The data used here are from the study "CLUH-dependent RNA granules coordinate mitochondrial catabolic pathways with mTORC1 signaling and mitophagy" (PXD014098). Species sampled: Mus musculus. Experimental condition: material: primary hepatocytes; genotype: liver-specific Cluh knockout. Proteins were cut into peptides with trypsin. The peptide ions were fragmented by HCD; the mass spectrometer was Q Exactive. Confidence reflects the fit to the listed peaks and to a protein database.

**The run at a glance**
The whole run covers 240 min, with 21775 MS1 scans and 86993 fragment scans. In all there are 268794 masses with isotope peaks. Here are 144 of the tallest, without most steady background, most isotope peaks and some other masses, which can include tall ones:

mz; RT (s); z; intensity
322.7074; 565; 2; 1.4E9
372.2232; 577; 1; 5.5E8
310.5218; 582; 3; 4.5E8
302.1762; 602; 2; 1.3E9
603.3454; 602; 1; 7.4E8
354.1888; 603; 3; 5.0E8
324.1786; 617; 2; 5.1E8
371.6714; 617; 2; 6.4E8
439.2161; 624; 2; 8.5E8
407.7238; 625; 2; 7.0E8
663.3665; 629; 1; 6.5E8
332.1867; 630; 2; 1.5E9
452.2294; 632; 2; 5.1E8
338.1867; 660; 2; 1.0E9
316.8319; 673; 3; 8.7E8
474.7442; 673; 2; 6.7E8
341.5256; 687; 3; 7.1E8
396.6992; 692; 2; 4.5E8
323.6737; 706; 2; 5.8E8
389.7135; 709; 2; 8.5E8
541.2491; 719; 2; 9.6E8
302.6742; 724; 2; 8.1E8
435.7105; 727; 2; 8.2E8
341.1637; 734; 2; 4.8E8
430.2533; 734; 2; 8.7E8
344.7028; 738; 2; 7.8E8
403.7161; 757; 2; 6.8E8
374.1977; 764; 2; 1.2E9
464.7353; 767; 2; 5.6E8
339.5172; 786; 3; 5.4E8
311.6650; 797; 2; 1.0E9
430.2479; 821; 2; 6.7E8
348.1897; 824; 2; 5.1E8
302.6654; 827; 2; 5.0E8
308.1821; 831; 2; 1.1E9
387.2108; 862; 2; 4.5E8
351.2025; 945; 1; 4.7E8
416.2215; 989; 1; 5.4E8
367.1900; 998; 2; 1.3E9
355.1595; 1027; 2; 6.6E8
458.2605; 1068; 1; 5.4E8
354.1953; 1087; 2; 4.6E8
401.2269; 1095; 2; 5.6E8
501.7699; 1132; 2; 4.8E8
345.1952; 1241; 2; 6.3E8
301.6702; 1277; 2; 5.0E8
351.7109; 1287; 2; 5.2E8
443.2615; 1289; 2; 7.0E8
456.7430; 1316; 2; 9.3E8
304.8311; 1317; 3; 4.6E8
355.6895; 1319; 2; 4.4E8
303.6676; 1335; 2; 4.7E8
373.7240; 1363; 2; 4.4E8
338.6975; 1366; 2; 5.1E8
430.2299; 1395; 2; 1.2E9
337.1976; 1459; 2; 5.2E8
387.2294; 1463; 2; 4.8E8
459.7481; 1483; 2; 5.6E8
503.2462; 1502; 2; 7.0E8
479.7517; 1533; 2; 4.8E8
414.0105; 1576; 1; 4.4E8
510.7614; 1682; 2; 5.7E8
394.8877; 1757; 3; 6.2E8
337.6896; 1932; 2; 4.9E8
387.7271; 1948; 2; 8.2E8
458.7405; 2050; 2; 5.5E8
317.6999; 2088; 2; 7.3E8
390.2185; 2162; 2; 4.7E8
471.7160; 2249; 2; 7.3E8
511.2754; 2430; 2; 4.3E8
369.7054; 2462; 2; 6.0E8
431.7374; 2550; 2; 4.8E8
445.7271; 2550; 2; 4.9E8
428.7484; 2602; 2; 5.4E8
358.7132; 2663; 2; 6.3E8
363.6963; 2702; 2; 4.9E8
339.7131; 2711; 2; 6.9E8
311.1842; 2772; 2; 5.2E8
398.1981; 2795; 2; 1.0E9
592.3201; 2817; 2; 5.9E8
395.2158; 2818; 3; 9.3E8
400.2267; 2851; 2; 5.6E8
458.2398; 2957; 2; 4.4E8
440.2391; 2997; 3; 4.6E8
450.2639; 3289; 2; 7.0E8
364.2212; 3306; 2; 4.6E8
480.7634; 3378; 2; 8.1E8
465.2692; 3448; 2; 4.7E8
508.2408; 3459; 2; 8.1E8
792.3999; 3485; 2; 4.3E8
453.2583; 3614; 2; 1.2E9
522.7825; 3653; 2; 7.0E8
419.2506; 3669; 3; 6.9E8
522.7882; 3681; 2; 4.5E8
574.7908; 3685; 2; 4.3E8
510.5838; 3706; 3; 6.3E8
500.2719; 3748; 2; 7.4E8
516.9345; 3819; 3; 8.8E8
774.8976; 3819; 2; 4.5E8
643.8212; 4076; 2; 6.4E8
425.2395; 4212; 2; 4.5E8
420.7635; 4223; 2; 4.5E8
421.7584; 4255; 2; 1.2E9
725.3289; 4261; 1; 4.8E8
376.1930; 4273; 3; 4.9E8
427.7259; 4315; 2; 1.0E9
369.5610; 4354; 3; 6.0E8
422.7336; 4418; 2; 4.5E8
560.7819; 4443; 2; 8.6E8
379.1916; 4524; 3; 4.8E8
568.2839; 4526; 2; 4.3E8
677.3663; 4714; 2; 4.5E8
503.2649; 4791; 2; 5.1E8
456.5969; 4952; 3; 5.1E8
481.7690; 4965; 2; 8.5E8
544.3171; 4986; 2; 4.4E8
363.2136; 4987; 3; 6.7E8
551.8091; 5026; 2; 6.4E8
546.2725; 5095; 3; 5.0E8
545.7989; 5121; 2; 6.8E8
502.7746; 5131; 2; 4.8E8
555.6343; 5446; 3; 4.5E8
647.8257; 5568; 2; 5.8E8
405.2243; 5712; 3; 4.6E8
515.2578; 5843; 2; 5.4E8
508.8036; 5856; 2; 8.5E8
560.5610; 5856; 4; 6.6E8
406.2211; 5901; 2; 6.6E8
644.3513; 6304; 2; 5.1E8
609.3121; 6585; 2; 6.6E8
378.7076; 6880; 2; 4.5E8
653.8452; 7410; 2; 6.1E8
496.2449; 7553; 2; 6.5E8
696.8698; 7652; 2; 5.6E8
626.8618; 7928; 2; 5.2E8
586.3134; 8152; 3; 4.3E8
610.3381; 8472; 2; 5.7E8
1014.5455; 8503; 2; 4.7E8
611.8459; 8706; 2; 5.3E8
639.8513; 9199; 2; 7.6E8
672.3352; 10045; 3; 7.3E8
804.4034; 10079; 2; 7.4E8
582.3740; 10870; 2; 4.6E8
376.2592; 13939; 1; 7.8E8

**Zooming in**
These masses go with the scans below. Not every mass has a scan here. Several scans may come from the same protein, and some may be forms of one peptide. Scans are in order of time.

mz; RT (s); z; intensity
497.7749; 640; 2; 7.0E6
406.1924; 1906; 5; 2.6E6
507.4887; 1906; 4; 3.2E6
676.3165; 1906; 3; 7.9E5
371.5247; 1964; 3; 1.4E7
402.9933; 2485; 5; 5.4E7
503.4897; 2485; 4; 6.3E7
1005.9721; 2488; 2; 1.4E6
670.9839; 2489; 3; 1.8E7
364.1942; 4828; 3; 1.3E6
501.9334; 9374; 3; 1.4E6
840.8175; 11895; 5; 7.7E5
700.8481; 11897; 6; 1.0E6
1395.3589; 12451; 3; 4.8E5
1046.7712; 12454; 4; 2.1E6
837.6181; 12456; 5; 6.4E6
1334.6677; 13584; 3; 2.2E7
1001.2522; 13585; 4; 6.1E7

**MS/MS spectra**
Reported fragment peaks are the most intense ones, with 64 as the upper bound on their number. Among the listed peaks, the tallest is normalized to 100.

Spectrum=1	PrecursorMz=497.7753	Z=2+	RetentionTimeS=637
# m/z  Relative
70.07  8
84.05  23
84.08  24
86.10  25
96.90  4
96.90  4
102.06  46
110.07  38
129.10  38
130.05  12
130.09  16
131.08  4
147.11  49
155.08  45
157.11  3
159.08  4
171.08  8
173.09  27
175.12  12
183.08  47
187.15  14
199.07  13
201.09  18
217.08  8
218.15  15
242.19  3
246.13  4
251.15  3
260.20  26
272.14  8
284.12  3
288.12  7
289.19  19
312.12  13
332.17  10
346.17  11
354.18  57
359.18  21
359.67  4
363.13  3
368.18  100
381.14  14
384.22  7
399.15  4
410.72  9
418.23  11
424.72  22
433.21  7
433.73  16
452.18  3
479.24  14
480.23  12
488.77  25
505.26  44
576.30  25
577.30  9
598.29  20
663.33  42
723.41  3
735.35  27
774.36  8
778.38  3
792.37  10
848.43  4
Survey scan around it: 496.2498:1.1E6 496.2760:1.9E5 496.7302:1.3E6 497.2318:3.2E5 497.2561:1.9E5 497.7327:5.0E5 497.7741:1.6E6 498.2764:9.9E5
Proposed peptide: RN(deam)PQTHLK (fairly high)
Explained peaks:
70.07,P immonium
84.05,Q-NH3 immonium
84.08,K-NH3 immonium
86.10,L/I immonium
110.07,H immonium
129.10,y1-H2O
130.09,y1-NH3
147.11,y1
242.19,y2-H2O
260.20,y2
272.14,b2
359.18,b6-H2O++
359.67,b6-NH3++
368.18,b6++
410.72,y7-H2O++
424.72,b7++
479.24,b4-H2O
488.77,prec-H2O++
598.29,b5
723.41,y6
735.35,b6
848.43,b7

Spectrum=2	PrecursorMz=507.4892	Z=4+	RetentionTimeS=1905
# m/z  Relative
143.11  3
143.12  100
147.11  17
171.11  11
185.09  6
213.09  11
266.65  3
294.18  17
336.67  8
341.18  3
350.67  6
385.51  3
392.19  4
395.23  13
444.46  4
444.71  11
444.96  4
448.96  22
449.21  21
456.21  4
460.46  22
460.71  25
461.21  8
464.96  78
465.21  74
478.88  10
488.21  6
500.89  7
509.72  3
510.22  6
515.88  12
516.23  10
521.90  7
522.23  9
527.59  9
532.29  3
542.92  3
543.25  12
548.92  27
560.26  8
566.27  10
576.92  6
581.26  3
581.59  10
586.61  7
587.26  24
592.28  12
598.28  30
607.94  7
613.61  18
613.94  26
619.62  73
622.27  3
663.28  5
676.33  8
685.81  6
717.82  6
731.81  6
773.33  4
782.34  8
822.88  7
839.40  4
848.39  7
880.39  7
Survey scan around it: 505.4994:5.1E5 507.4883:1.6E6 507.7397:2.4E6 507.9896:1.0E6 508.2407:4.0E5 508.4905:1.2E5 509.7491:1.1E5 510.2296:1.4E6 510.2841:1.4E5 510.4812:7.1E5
Proposed peptide: GIPDGHRHM(ox)NGYGSHTFK (high)
Explained peaks:
143.12,a2
147.11,y1
171.11,b2
266.65,y4++
294.18,y2
395.23,y3
464.96,y16++++
465.21,y16++++ isotope
532.29,y4
548.92,y14+++
566.27,b10++
587.26,y15+++
619.62,y16+++
822.88,y14++
839.40,y7
848.39,y15-CH4SO++
880.39,y15++

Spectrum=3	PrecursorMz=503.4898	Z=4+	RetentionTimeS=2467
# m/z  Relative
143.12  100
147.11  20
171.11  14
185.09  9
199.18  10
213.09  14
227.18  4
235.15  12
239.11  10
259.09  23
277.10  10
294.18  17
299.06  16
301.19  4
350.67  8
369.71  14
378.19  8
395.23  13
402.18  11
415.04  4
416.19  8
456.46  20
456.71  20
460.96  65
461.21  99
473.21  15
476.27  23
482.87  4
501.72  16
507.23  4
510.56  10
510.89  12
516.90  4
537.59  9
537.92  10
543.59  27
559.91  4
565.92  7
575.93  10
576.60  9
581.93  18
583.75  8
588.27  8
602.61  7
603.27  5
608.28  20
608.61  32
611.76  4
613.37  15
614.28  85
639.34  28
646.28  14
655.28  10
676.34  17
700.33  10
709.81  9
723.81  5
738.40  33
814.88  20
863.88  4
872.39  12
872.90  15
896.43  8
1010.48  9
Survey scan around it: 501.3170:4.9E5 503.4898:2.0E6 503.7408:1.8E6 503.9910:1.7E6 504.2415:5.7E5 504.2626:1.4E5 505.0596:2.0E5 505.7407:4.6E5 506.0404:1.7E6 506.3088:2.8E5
Relative to scan 2, this peptide measures about 16.00 Da lighter. Shared peaks include that scan's b2, y1, y2 and y3. Shifted by that mass, divided by the ion's charge: scan 2's y14++ to 814.88, y14+++ to 543.59, y15++ to 872.39, y15+++ to 581.93, y16+++ to 614.28.
Proposed peptide: GIPDGHRHMNGYGSHTFK (high)
Explained peaks:
143.12,a2
147.11,y1
171.11,b2
294.18,y2
395.23,y3
460.96,y16++++
461.21,y16++++ isotope
543.59,y14+++
581.93,y15+++
614.28,y16+++
676.34,y6
700.33,internal PDGHRH
814.88,y14++
863.88,y15-NH3++
872.39,y15++
872.90,y15++ isotope
896.43,y8
1010.48,y9

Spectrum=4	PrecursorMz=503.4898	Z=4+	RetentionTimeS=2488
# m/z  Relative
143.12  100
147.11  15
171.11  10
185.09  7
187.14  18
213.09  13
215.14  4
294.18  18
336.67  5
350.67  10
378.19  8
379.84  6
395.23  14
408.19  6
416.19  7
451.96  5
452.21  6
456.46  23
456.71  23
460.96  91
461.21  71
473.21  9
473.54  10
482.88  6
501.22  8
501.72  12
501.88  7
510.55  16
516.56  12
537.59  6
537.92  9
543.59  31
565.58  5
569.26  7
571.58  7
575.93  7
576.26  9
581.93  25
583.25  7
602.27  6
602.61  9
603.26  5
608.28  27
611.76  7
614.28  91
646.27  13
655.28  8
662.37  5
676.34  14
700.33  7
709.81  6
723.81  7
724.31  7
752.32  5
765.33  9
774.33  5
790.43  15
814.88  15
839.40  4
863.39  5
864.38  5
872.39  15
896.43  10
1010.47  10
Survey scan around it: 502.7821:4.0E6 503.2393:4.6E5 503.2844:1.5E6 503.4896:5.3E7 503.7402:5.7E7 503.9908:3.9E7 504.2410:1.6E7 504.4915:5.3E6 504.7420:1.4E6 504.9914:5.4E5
Same precursor as scan 3 and at about the same time. The peaks in common include scan 3's y8, y9, y14++, y14+++, y15++, y15+++, y16+++ and y16++++.
Proposed peptide: GIPDGHRHMNGYGSHTFK (high)
Explained peaks:
143.12,a2
147.11,y1
171.11,b2
294.18,y2
395.23,y3
460.96,y16++++
461.21,y16++++ isotope
543.59,y14+++
581.93,y15+++
614.28,y16+++
676.34,y6
700.33,internal PDGHRH
814.88,y14++
839.40,y7
863.39,y15-H2O++
872.39,y15++
896.43,y8
1010.47,y9

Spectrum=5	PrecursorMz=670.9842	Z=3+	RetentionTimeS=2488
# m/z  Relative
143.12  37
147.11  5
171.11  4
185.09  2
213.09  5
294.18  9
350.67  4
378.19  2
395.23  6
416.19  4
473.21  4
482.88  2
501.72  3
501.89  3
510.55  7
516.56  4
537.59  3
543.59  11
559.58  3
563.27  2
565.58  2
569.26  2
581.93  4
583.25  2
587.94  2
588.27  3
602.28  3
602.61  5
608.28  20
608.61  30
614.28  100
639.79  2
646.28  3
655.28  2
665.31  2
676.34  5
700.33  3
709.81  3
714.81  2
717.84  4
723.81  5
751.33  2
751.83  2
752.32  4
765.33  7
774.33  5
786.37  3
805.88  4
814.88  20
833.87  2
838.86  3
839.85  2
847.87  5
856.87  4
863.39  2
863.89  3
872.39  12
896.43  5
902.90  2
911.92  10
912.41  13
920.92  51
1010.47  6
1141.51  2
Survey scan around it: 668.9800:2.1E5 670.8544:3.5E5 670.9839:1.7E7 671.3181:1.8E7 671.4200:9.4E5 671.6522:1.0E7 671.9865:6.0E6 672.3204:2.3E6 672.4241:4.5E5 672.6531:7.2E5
The same neutral mass as scan 3, at another charge and at about the same time. Recurring here: that scan's y3, y6, y8, y9, y14++, y15++, y15+++ and y16+++.
Proposed peptide: GIPDGHRHMNGYGSHTFK (high)
Explained peaks:
143.12,a2
147.11,y1
171.11,b2
185.09,internal PD-CO
213.09,internal PD
294.18,y2
395.23,y3
563.27,internal PDGHR
581.93,y15+++
614.28,y16+++
639.79,y11++
665.31,prec-NH3+++
676.34,y6
700.33,internal PDGHRH
717.84,y12++
786.37,y13++
805.88,y14-H2O++
814.88,y14++
863.39,y15-H2O++
863.89,y15-H2O++ isotope
872.39,y15++
896.43,y8
911.92,y16-H2O++
912.41,y16-NH3++
920.92,y16++
1010.47,y9
1141.51,y10

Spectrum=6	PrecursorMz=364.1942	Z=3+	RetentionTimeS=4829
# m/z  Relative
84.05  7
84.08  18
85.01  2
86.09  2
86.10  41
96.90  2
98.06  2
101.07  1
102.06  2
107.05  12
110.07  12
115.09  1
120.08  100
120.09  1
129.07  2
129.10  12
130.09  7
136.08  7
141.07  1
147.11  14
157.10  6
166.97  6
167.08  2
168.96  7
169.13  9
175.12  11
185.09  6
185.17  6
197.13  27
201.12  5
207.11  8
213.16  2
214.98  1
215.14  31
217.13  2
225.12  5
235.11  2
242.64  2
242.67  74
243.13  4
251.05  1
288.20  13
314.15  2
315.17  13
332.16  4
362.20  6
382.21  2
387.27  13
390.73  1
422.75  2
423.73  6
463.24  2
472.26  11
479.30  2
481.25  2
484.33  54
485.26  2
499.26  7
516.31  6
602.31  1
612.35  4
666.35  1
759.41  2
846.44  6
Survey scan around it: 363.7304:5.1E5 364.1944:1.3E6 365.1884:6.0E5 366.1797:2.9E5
Proposed peptide: FPSFIHSQK (high)
Explained peaks:
84.05,Q-NH3 immonium
84.08,K-NH3 immonium
86.10,L/I immonium
101.07,Q immonium
110.07,H immonium
120.08,F immonium
129.10,y1-H2O
130.09,y1-NH3
147.11,y1
217.13,a2
314.15,b3-H2O
315.17,y8+++
332.16,b3
362.20,y3
423.73,y7++
463.24,y8-H2O++
472.26,y8++
481.25,y4-H2O
499.26,y4
612.35,y5
759.41,y6
846.44,y7

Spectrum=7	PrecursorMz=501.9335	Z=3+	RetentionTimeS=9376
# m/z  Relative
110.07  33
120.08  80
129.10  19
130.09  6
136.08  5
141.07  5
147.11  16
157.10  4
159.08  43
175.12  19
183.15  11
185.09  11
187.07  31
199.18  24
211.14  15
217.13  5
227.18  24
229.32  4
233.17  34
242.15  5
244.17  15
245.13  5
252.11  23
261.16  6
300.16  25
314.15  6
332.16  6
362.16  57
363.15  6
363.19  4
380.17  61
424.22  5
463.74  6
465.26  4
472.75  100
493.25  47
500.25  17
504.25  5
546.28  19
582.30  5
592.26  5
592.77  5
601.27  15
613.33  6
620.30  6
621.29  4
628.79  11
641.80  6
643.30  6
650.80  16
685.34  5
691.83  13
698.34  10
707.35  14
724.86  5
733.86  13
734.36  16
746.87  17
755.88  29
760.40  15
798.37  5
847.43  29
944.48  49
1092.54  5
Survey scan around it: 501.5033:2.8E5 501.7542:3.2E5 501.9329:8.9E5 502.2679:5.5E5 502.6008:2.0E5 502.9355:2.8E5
Proposed peptide: DAILFPSFIHSQ(deam)K (low); else DALLFPSFIHSQ(deam)K (low)
I/L variants: identical fragment masses.
Explained peaks under the best match:
110.07,H immonium
120.08,F immonium
129.10,y1-H2O
130.09,y1-NH3
147.11,y1
157.10,internal PS-CO
159.08,a2
185.09,internal PS
187.07,b2
199.18,internal IL-CO
217.13,internal FP-CO
227.18,internal IL
233.17,internal LF-CO
245.13,internal FP
261.16,internal LF
300.16,b3
314.15,internal FPS-H2O
332.16,internal FPS
424.22,y7++
463.74,y8-H2O++
472.75,y8++
500.25,y4
546.28,y9++
582.30,internal PSFIH
613.33,y5
760.40,y6
847.43,y7
944.48,y8

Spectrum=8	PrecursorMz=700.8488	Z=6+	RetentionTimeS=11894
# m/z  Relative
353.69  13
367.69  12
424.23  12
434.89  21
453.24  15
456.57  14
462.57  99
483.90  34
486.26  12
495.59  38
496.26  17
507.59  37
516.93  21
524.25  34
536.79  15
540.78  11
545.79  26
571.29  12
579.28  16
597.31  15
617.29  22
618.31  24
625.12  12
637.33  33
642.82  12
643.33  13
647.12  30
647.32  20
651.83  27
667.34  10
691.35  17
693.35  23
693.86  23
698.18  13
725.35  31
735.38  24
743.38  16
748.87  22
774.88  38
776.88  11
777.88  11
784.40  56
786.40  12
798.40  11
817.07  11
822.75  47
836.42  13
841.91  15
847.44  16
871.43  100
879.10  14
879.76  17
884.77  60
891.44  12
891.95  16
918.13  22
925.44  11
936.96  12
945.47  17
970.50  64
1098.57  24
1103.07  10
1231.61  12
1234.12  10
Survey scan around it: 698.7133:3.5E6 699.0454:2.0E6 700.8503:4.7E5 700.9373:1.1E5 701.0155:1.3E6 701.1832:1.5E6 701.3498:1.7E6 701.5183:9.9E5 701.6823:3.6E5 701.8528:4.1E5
Proposed peptide: RNPQTHLKDPDM(ox)VWDFWSLRPESLHQVSFLFSDR (high)
Explained peaks:
367.69,b6++
424.23,b7++
434.89,b11+++
483.90,b12+++
496.26,b4
516.93,b13+++
524.25,y4
536.79,b9-H2O++
540.78,y9-H2O++
545.79,b9++
597.31,b5
617.29,b15+++
618.31,y10++
637.33,y5
642.82,b11-H2O++
643.33,b11-NH3++
651.83,b11++
725.35,b12++
735.38,y18+++
774.88,b13++
784.40,y6
822.75,y20+++
871.43,y7
884.77,y21+++
925.44,b15++
970.50,y8
1098.57,y9

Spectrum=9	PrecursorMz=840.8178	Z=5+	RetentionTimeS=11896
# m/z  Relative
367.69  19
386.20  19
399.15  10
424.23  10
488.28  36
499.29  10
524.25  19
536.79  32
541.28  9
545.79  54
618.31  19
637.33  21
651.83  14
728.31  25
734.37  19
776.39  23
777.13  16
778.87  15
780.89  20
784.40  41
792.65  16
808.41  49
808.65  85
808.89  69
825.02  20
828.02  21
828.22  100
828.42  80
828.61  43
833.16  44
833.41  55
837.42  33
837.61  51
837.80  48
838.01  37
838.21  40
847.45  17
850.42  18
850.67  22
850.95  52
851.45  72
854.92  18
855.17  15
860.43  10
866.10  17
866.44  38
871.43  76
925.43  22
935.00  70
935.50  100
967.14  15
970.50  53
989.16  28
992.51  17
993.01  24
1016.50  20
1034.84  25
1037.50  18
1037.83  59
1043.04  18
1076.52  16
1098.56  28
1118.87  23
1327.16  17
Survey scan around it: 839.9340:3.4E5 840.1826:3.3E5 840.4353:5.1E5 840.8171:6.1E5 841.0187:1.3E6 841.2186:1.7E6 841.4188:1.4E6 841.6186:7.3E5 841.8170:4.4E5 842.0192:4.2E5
Same neutral mass as scan 8, at another charge and at about the same time. The peaks in common include scan 8's b15++, y4, y5, y6, y7, y8, y9 and y10++.
Proposed peptide: RNPQTHLKDPDM(ox)VWDFWSLRPESLHQVSFLFSDR (fairly high)
Explained peaks:
367.69,b6++
424.23,b7++
488.28,b8++
524.25,y4
536.79,b9-H2O++
545.79,b9++
618.31,y10++
637.33,y5
651.83,b11++
734.37,b6
784.40,y6
828.02,prec-CH4SO^5
837.42,prec-NH3^5
837.61,prec-NH3^5 isotope
847.45,b7
871.43,y7
925.43,b15++
970.50,y8
989.16,b24+++
1034.84,b25+++
1037.50,y25+++
1037.83,y25+++ isotope
1098.56,y9

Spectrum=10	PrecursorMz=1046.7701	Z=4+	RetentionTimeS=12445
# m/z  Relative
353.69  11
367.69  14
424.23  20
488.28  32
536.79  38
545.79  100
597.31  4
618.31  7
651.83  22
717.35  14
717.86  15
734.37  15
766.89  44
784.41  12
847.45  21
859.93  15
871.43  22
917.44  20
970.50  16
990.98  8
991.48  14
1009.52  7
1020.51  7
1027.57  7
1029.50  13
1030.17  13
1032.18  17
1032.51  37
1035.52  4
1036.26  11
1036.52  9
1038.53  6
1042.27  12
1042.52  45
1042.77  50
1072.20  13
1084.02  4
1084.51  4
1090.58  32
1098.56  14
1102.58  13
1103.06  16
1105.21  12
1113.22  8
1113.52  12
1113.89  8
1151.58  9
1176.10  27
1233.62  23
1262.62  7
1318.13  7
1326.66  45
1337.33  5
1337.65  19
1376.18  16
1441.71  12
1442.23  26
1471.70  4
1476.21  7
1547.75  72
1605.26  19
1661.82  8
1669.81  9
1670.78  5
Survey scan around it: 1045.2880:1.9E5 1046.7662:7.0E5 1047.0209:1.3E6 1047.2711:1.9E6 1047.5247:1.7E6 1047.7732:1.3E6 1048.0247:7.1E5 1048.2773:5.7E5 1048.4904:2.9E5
Compared with scan 8, this peptide measures about 16.00 Da lighter. Recurring here: scan 8's b7++, b9++, b11++, y6, y7, y8, y9 and y10++. Moved by the same mass, divided by the ion's charge: that scan's b12++ to 717.35, b13++ to 766.89, b15++ to 917.44.
Proposed peptide: RNPQTHLKDPDMVWDFWSLRPESLHQVSFLFSDR (high)
Explained peaks:
367.69,b6++
424.23,b7++
488.28,b8++
536.79,b9-H2O++
545.79,b9++
597.31,b5
618.31,y10++
651.83,b11++
717.35,b12++
717.86,b12++ isotope
734.37,b6
766.89,b13++
784.41,y6
847.45,b7
859.93,b14++
871.43,y7
917.44,b15++
970.50,y8
990.98,b16++
991.48,b16++ isotope
1009.52,y17++
1029.50,b25+++
1032.18,y25+++
1032.51,y25+++ isotope
1042.27,prec-H2O++++
1042.52,prec-NH3++++
1042.77,prec-NH3++++ isotope
1072.20,b26+++
1084.02,b17++
1090.58,b9
1098.56,y9
1102.58,y18++
1105.21,b27+++
1113.22,y27+++
1176.10,y19++
1233.62,y20++
1318.13,y21-NH3++
1326.66,y21++
1337.33,b33+++
1376.18,y22++
1441.71,y23++
1547.75,y25++
1605.26,y26++
1661.82,y14

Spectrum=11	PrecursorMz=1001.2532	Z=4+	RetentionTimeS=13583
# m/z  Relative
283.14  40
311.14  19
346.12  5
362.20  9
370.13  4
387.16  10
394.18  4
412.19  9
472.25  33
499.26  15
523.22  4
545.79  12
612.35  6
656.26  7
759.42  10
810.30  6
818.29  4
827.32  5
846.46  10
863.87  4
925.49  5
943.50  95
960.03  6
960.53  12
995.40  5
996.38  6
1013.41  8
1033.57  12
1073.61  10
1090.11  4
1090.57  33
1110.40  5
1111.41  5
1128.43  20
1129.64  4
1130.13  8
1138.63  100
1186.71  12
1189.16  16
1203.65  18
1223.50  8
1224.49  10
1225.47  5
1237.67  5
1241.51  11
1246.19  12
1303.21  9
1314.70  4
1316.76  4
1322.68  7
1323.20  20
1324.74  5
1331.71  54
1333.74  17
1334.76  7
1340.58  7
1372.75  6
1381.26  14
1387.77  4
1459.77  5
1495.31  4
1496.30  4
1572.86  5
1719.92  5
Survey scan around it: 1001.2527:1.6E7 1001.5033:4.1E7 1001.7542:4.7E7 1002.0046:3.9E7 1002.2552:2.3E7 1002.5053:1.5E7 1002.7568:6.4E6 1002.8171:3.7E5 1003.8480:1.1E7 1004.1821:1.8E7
Proposed peptide: FYTEDGNWDLVGNNTPIFFIRDAILFPSFIHSQK (low); else FYTEDGNWDLVGNNTPIFFIRDALLFPSFIHSQK (low)
I/L variants: identical fragment masses.
Explained peaks under the best match:
283.14,a2
311.14,b2
346.12,internal TED
362.20,y3
387.16,internal GNNT
394.18,b3-H2O
412.19,b3
472.25,y8++
499.26,y4
523.22,b4-H2O
545.79,y9++
612.35,y5
656.26,b5
759.42,y6
810.30,b7-NH3
827.32,b7
846.46,y7
925.49,y8-H2O
943.50,y8
960.03,y16++
960.53,y16++ isotope
995.40,b8-H2O
996.38,b8-NH3
1013.41,b8
1033.57,y17++
1090.11,y18++
1090.57,y9
1110.40,b9-H2O
1111.41,b9-NH3
1128.43,b9
1129.64,y19-H2O++
1130.13,y19-NH3++
1138.63,y19++
1189.16,y20++
1203.65,y10
1223.50,b10-H2O
1224.49,b10-NH3
1237.67,y21-NH3++
1241.51,b10
1246.19,y21++
1303.21,y22++
1323.20,y23-NH3++
1331.71,y23++
1340.58,b11
1372.75,y24-NH3++
1381.26,y24++
1387.77,y12
1495.31,y26++

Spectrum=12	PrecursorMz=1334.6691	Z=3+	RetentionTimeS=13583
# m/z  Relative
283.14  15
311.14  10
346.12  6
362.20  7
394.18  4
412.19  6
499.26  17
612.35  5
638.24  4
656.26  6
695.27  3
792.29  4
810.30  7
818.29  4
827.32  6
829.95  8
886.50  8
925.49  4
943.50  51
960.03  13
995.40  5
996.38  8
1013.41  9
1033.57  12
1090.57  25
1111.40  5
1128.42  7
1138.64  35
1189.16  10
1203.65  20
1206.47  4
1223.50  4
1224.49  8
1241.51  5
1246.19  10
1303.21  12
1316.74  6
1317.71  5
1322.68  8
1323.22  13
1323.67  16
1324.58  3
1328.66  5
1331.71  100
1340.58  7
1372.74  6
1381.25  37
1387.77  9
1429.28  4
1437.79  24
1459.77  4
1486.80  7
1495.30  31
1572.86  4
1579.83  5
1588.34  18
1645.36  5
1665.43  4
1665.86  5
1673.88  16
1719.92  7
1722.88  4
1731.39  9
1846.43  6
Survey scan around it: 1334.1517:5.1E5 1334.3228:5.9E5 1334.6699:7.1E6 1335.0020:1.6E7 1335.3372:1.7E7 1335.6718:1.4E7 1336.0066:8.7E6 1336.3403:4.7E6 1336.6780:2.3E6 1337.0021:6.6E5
Proposed peptide: FYTEDGNWDLVGNNTPIFFIRDAILFPSFIHSQK (low); else FYTEDGNWDLVGNNTPIFFIRDALLFPSFIHSQK (low)
I/L variants: identical fragment masses.
Explained peaks under the best match:
283.14,a2
311.14,b2
346.12,internal TED
362.20,y3
394.18,b3-H2O
412.19,b3
499.26,y4
612.35,y5
638.24,b5-H2O
656.26,b5
695.27,b6-H2O
810.30,b7-NH3
827.32,b7
829.95,y14++
886.50,y15++
925.49,y8-H2O
943.50,y8
960.03,y16++
995.40,b8-H2O
996.38,b8-NH3
1013.41,b8
1033.57,y17++
1090.57,y9
1111.40,b9-NH3
1128.42,b9
1138.64,y19++
1189.16,y20++
1203.65,y10
1223.50,b10-H2O
1224.49,b10-NH3
1241.51,b10
1246.19,y21++
1303.21,y22++
1316.74,y11
1328.66,prec-H2O+++
1331.71,y23++
1340.58,b11
1372.74,y24-NH3++
1381.25,y24++
1387.77,y12
1429.28,y25-NH3++
1437.79,y25++
1486.80,y26-NH3++
1495.30,y26++
1579.83,y27-NH3++
1588.34,y27++
1645.36,y28++
1673.88,y29++
1722.88,y30-NH3++
1731.39,y30++
1846.43,y32++

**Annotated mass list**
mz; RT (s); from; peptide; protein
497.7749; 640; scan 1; RN(deam)PQTHLK; Cat
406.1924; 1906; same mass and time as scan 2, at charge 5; GIPDGHRHM(ox)NGYGSHTFK; Cat
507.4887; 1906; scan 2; GIPDGHRHM(ox)NGYGSHTFK; Cat
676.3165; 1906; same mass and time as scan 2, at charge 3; GIPDGHRHM(ox)NGYGSHTFK; Cat
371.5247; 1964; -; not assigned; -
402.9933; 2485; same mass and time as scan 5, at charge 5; GIPDGHRHMNGYGSHTFK; Cat
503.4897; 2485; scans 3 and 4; GIPDGHRHMNGYGSHTFK; Cat
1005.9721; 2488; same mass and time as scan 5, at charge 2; GIPDGHRHMNGYGSHTFK; Cat
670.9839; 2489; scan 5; GIPDGHRHMNGYGSHTFK; Cat
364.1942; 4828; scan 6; FPSFIHSQK; Cat
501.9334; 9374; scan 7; DAILFPSFIHSQ(deam)K (I or L uncertain); Cat
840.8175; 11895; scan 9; RNPQTHLKDPDM(ox)VWDFWSLRPESLHQVSFLFSDR; Cat
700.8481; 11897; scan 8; RNPQTHLKDPDM(ox)VWDFWSLRPESLHQVSFLFSDR; Cat
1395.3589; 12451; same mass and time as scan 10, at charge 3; RNPQTHLKDPDMVWDFWSLRPESLHQVSFLFSDR; Cat
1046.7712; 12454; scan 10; RNPQTHLKDPDMVWDFWSLRPESLHQVSFLFSDR; Cat
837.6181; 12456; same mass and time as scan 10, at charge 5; RNPQTHLKDPDMVWDFWSLRPESLHQVSFLFSDR; Cat
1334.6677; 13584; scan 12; FYTEDGNWDLVGNNTPIFFIRDAILFPSFIHSQK (I or L uncertain); Cat
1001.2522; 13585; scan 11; FYTEDGNWDLVGNNTPIFFIRDAILFPSFIHSQK (I or L uncertain); Cat

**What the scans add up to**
- Scans 1, 2, 3, 4, 5, 6, 7, 8, 9, 10, 11 and 12: 6 peptides of Catalase (Cat, P24270). These scans cover residues 136-221 of its 527 residues.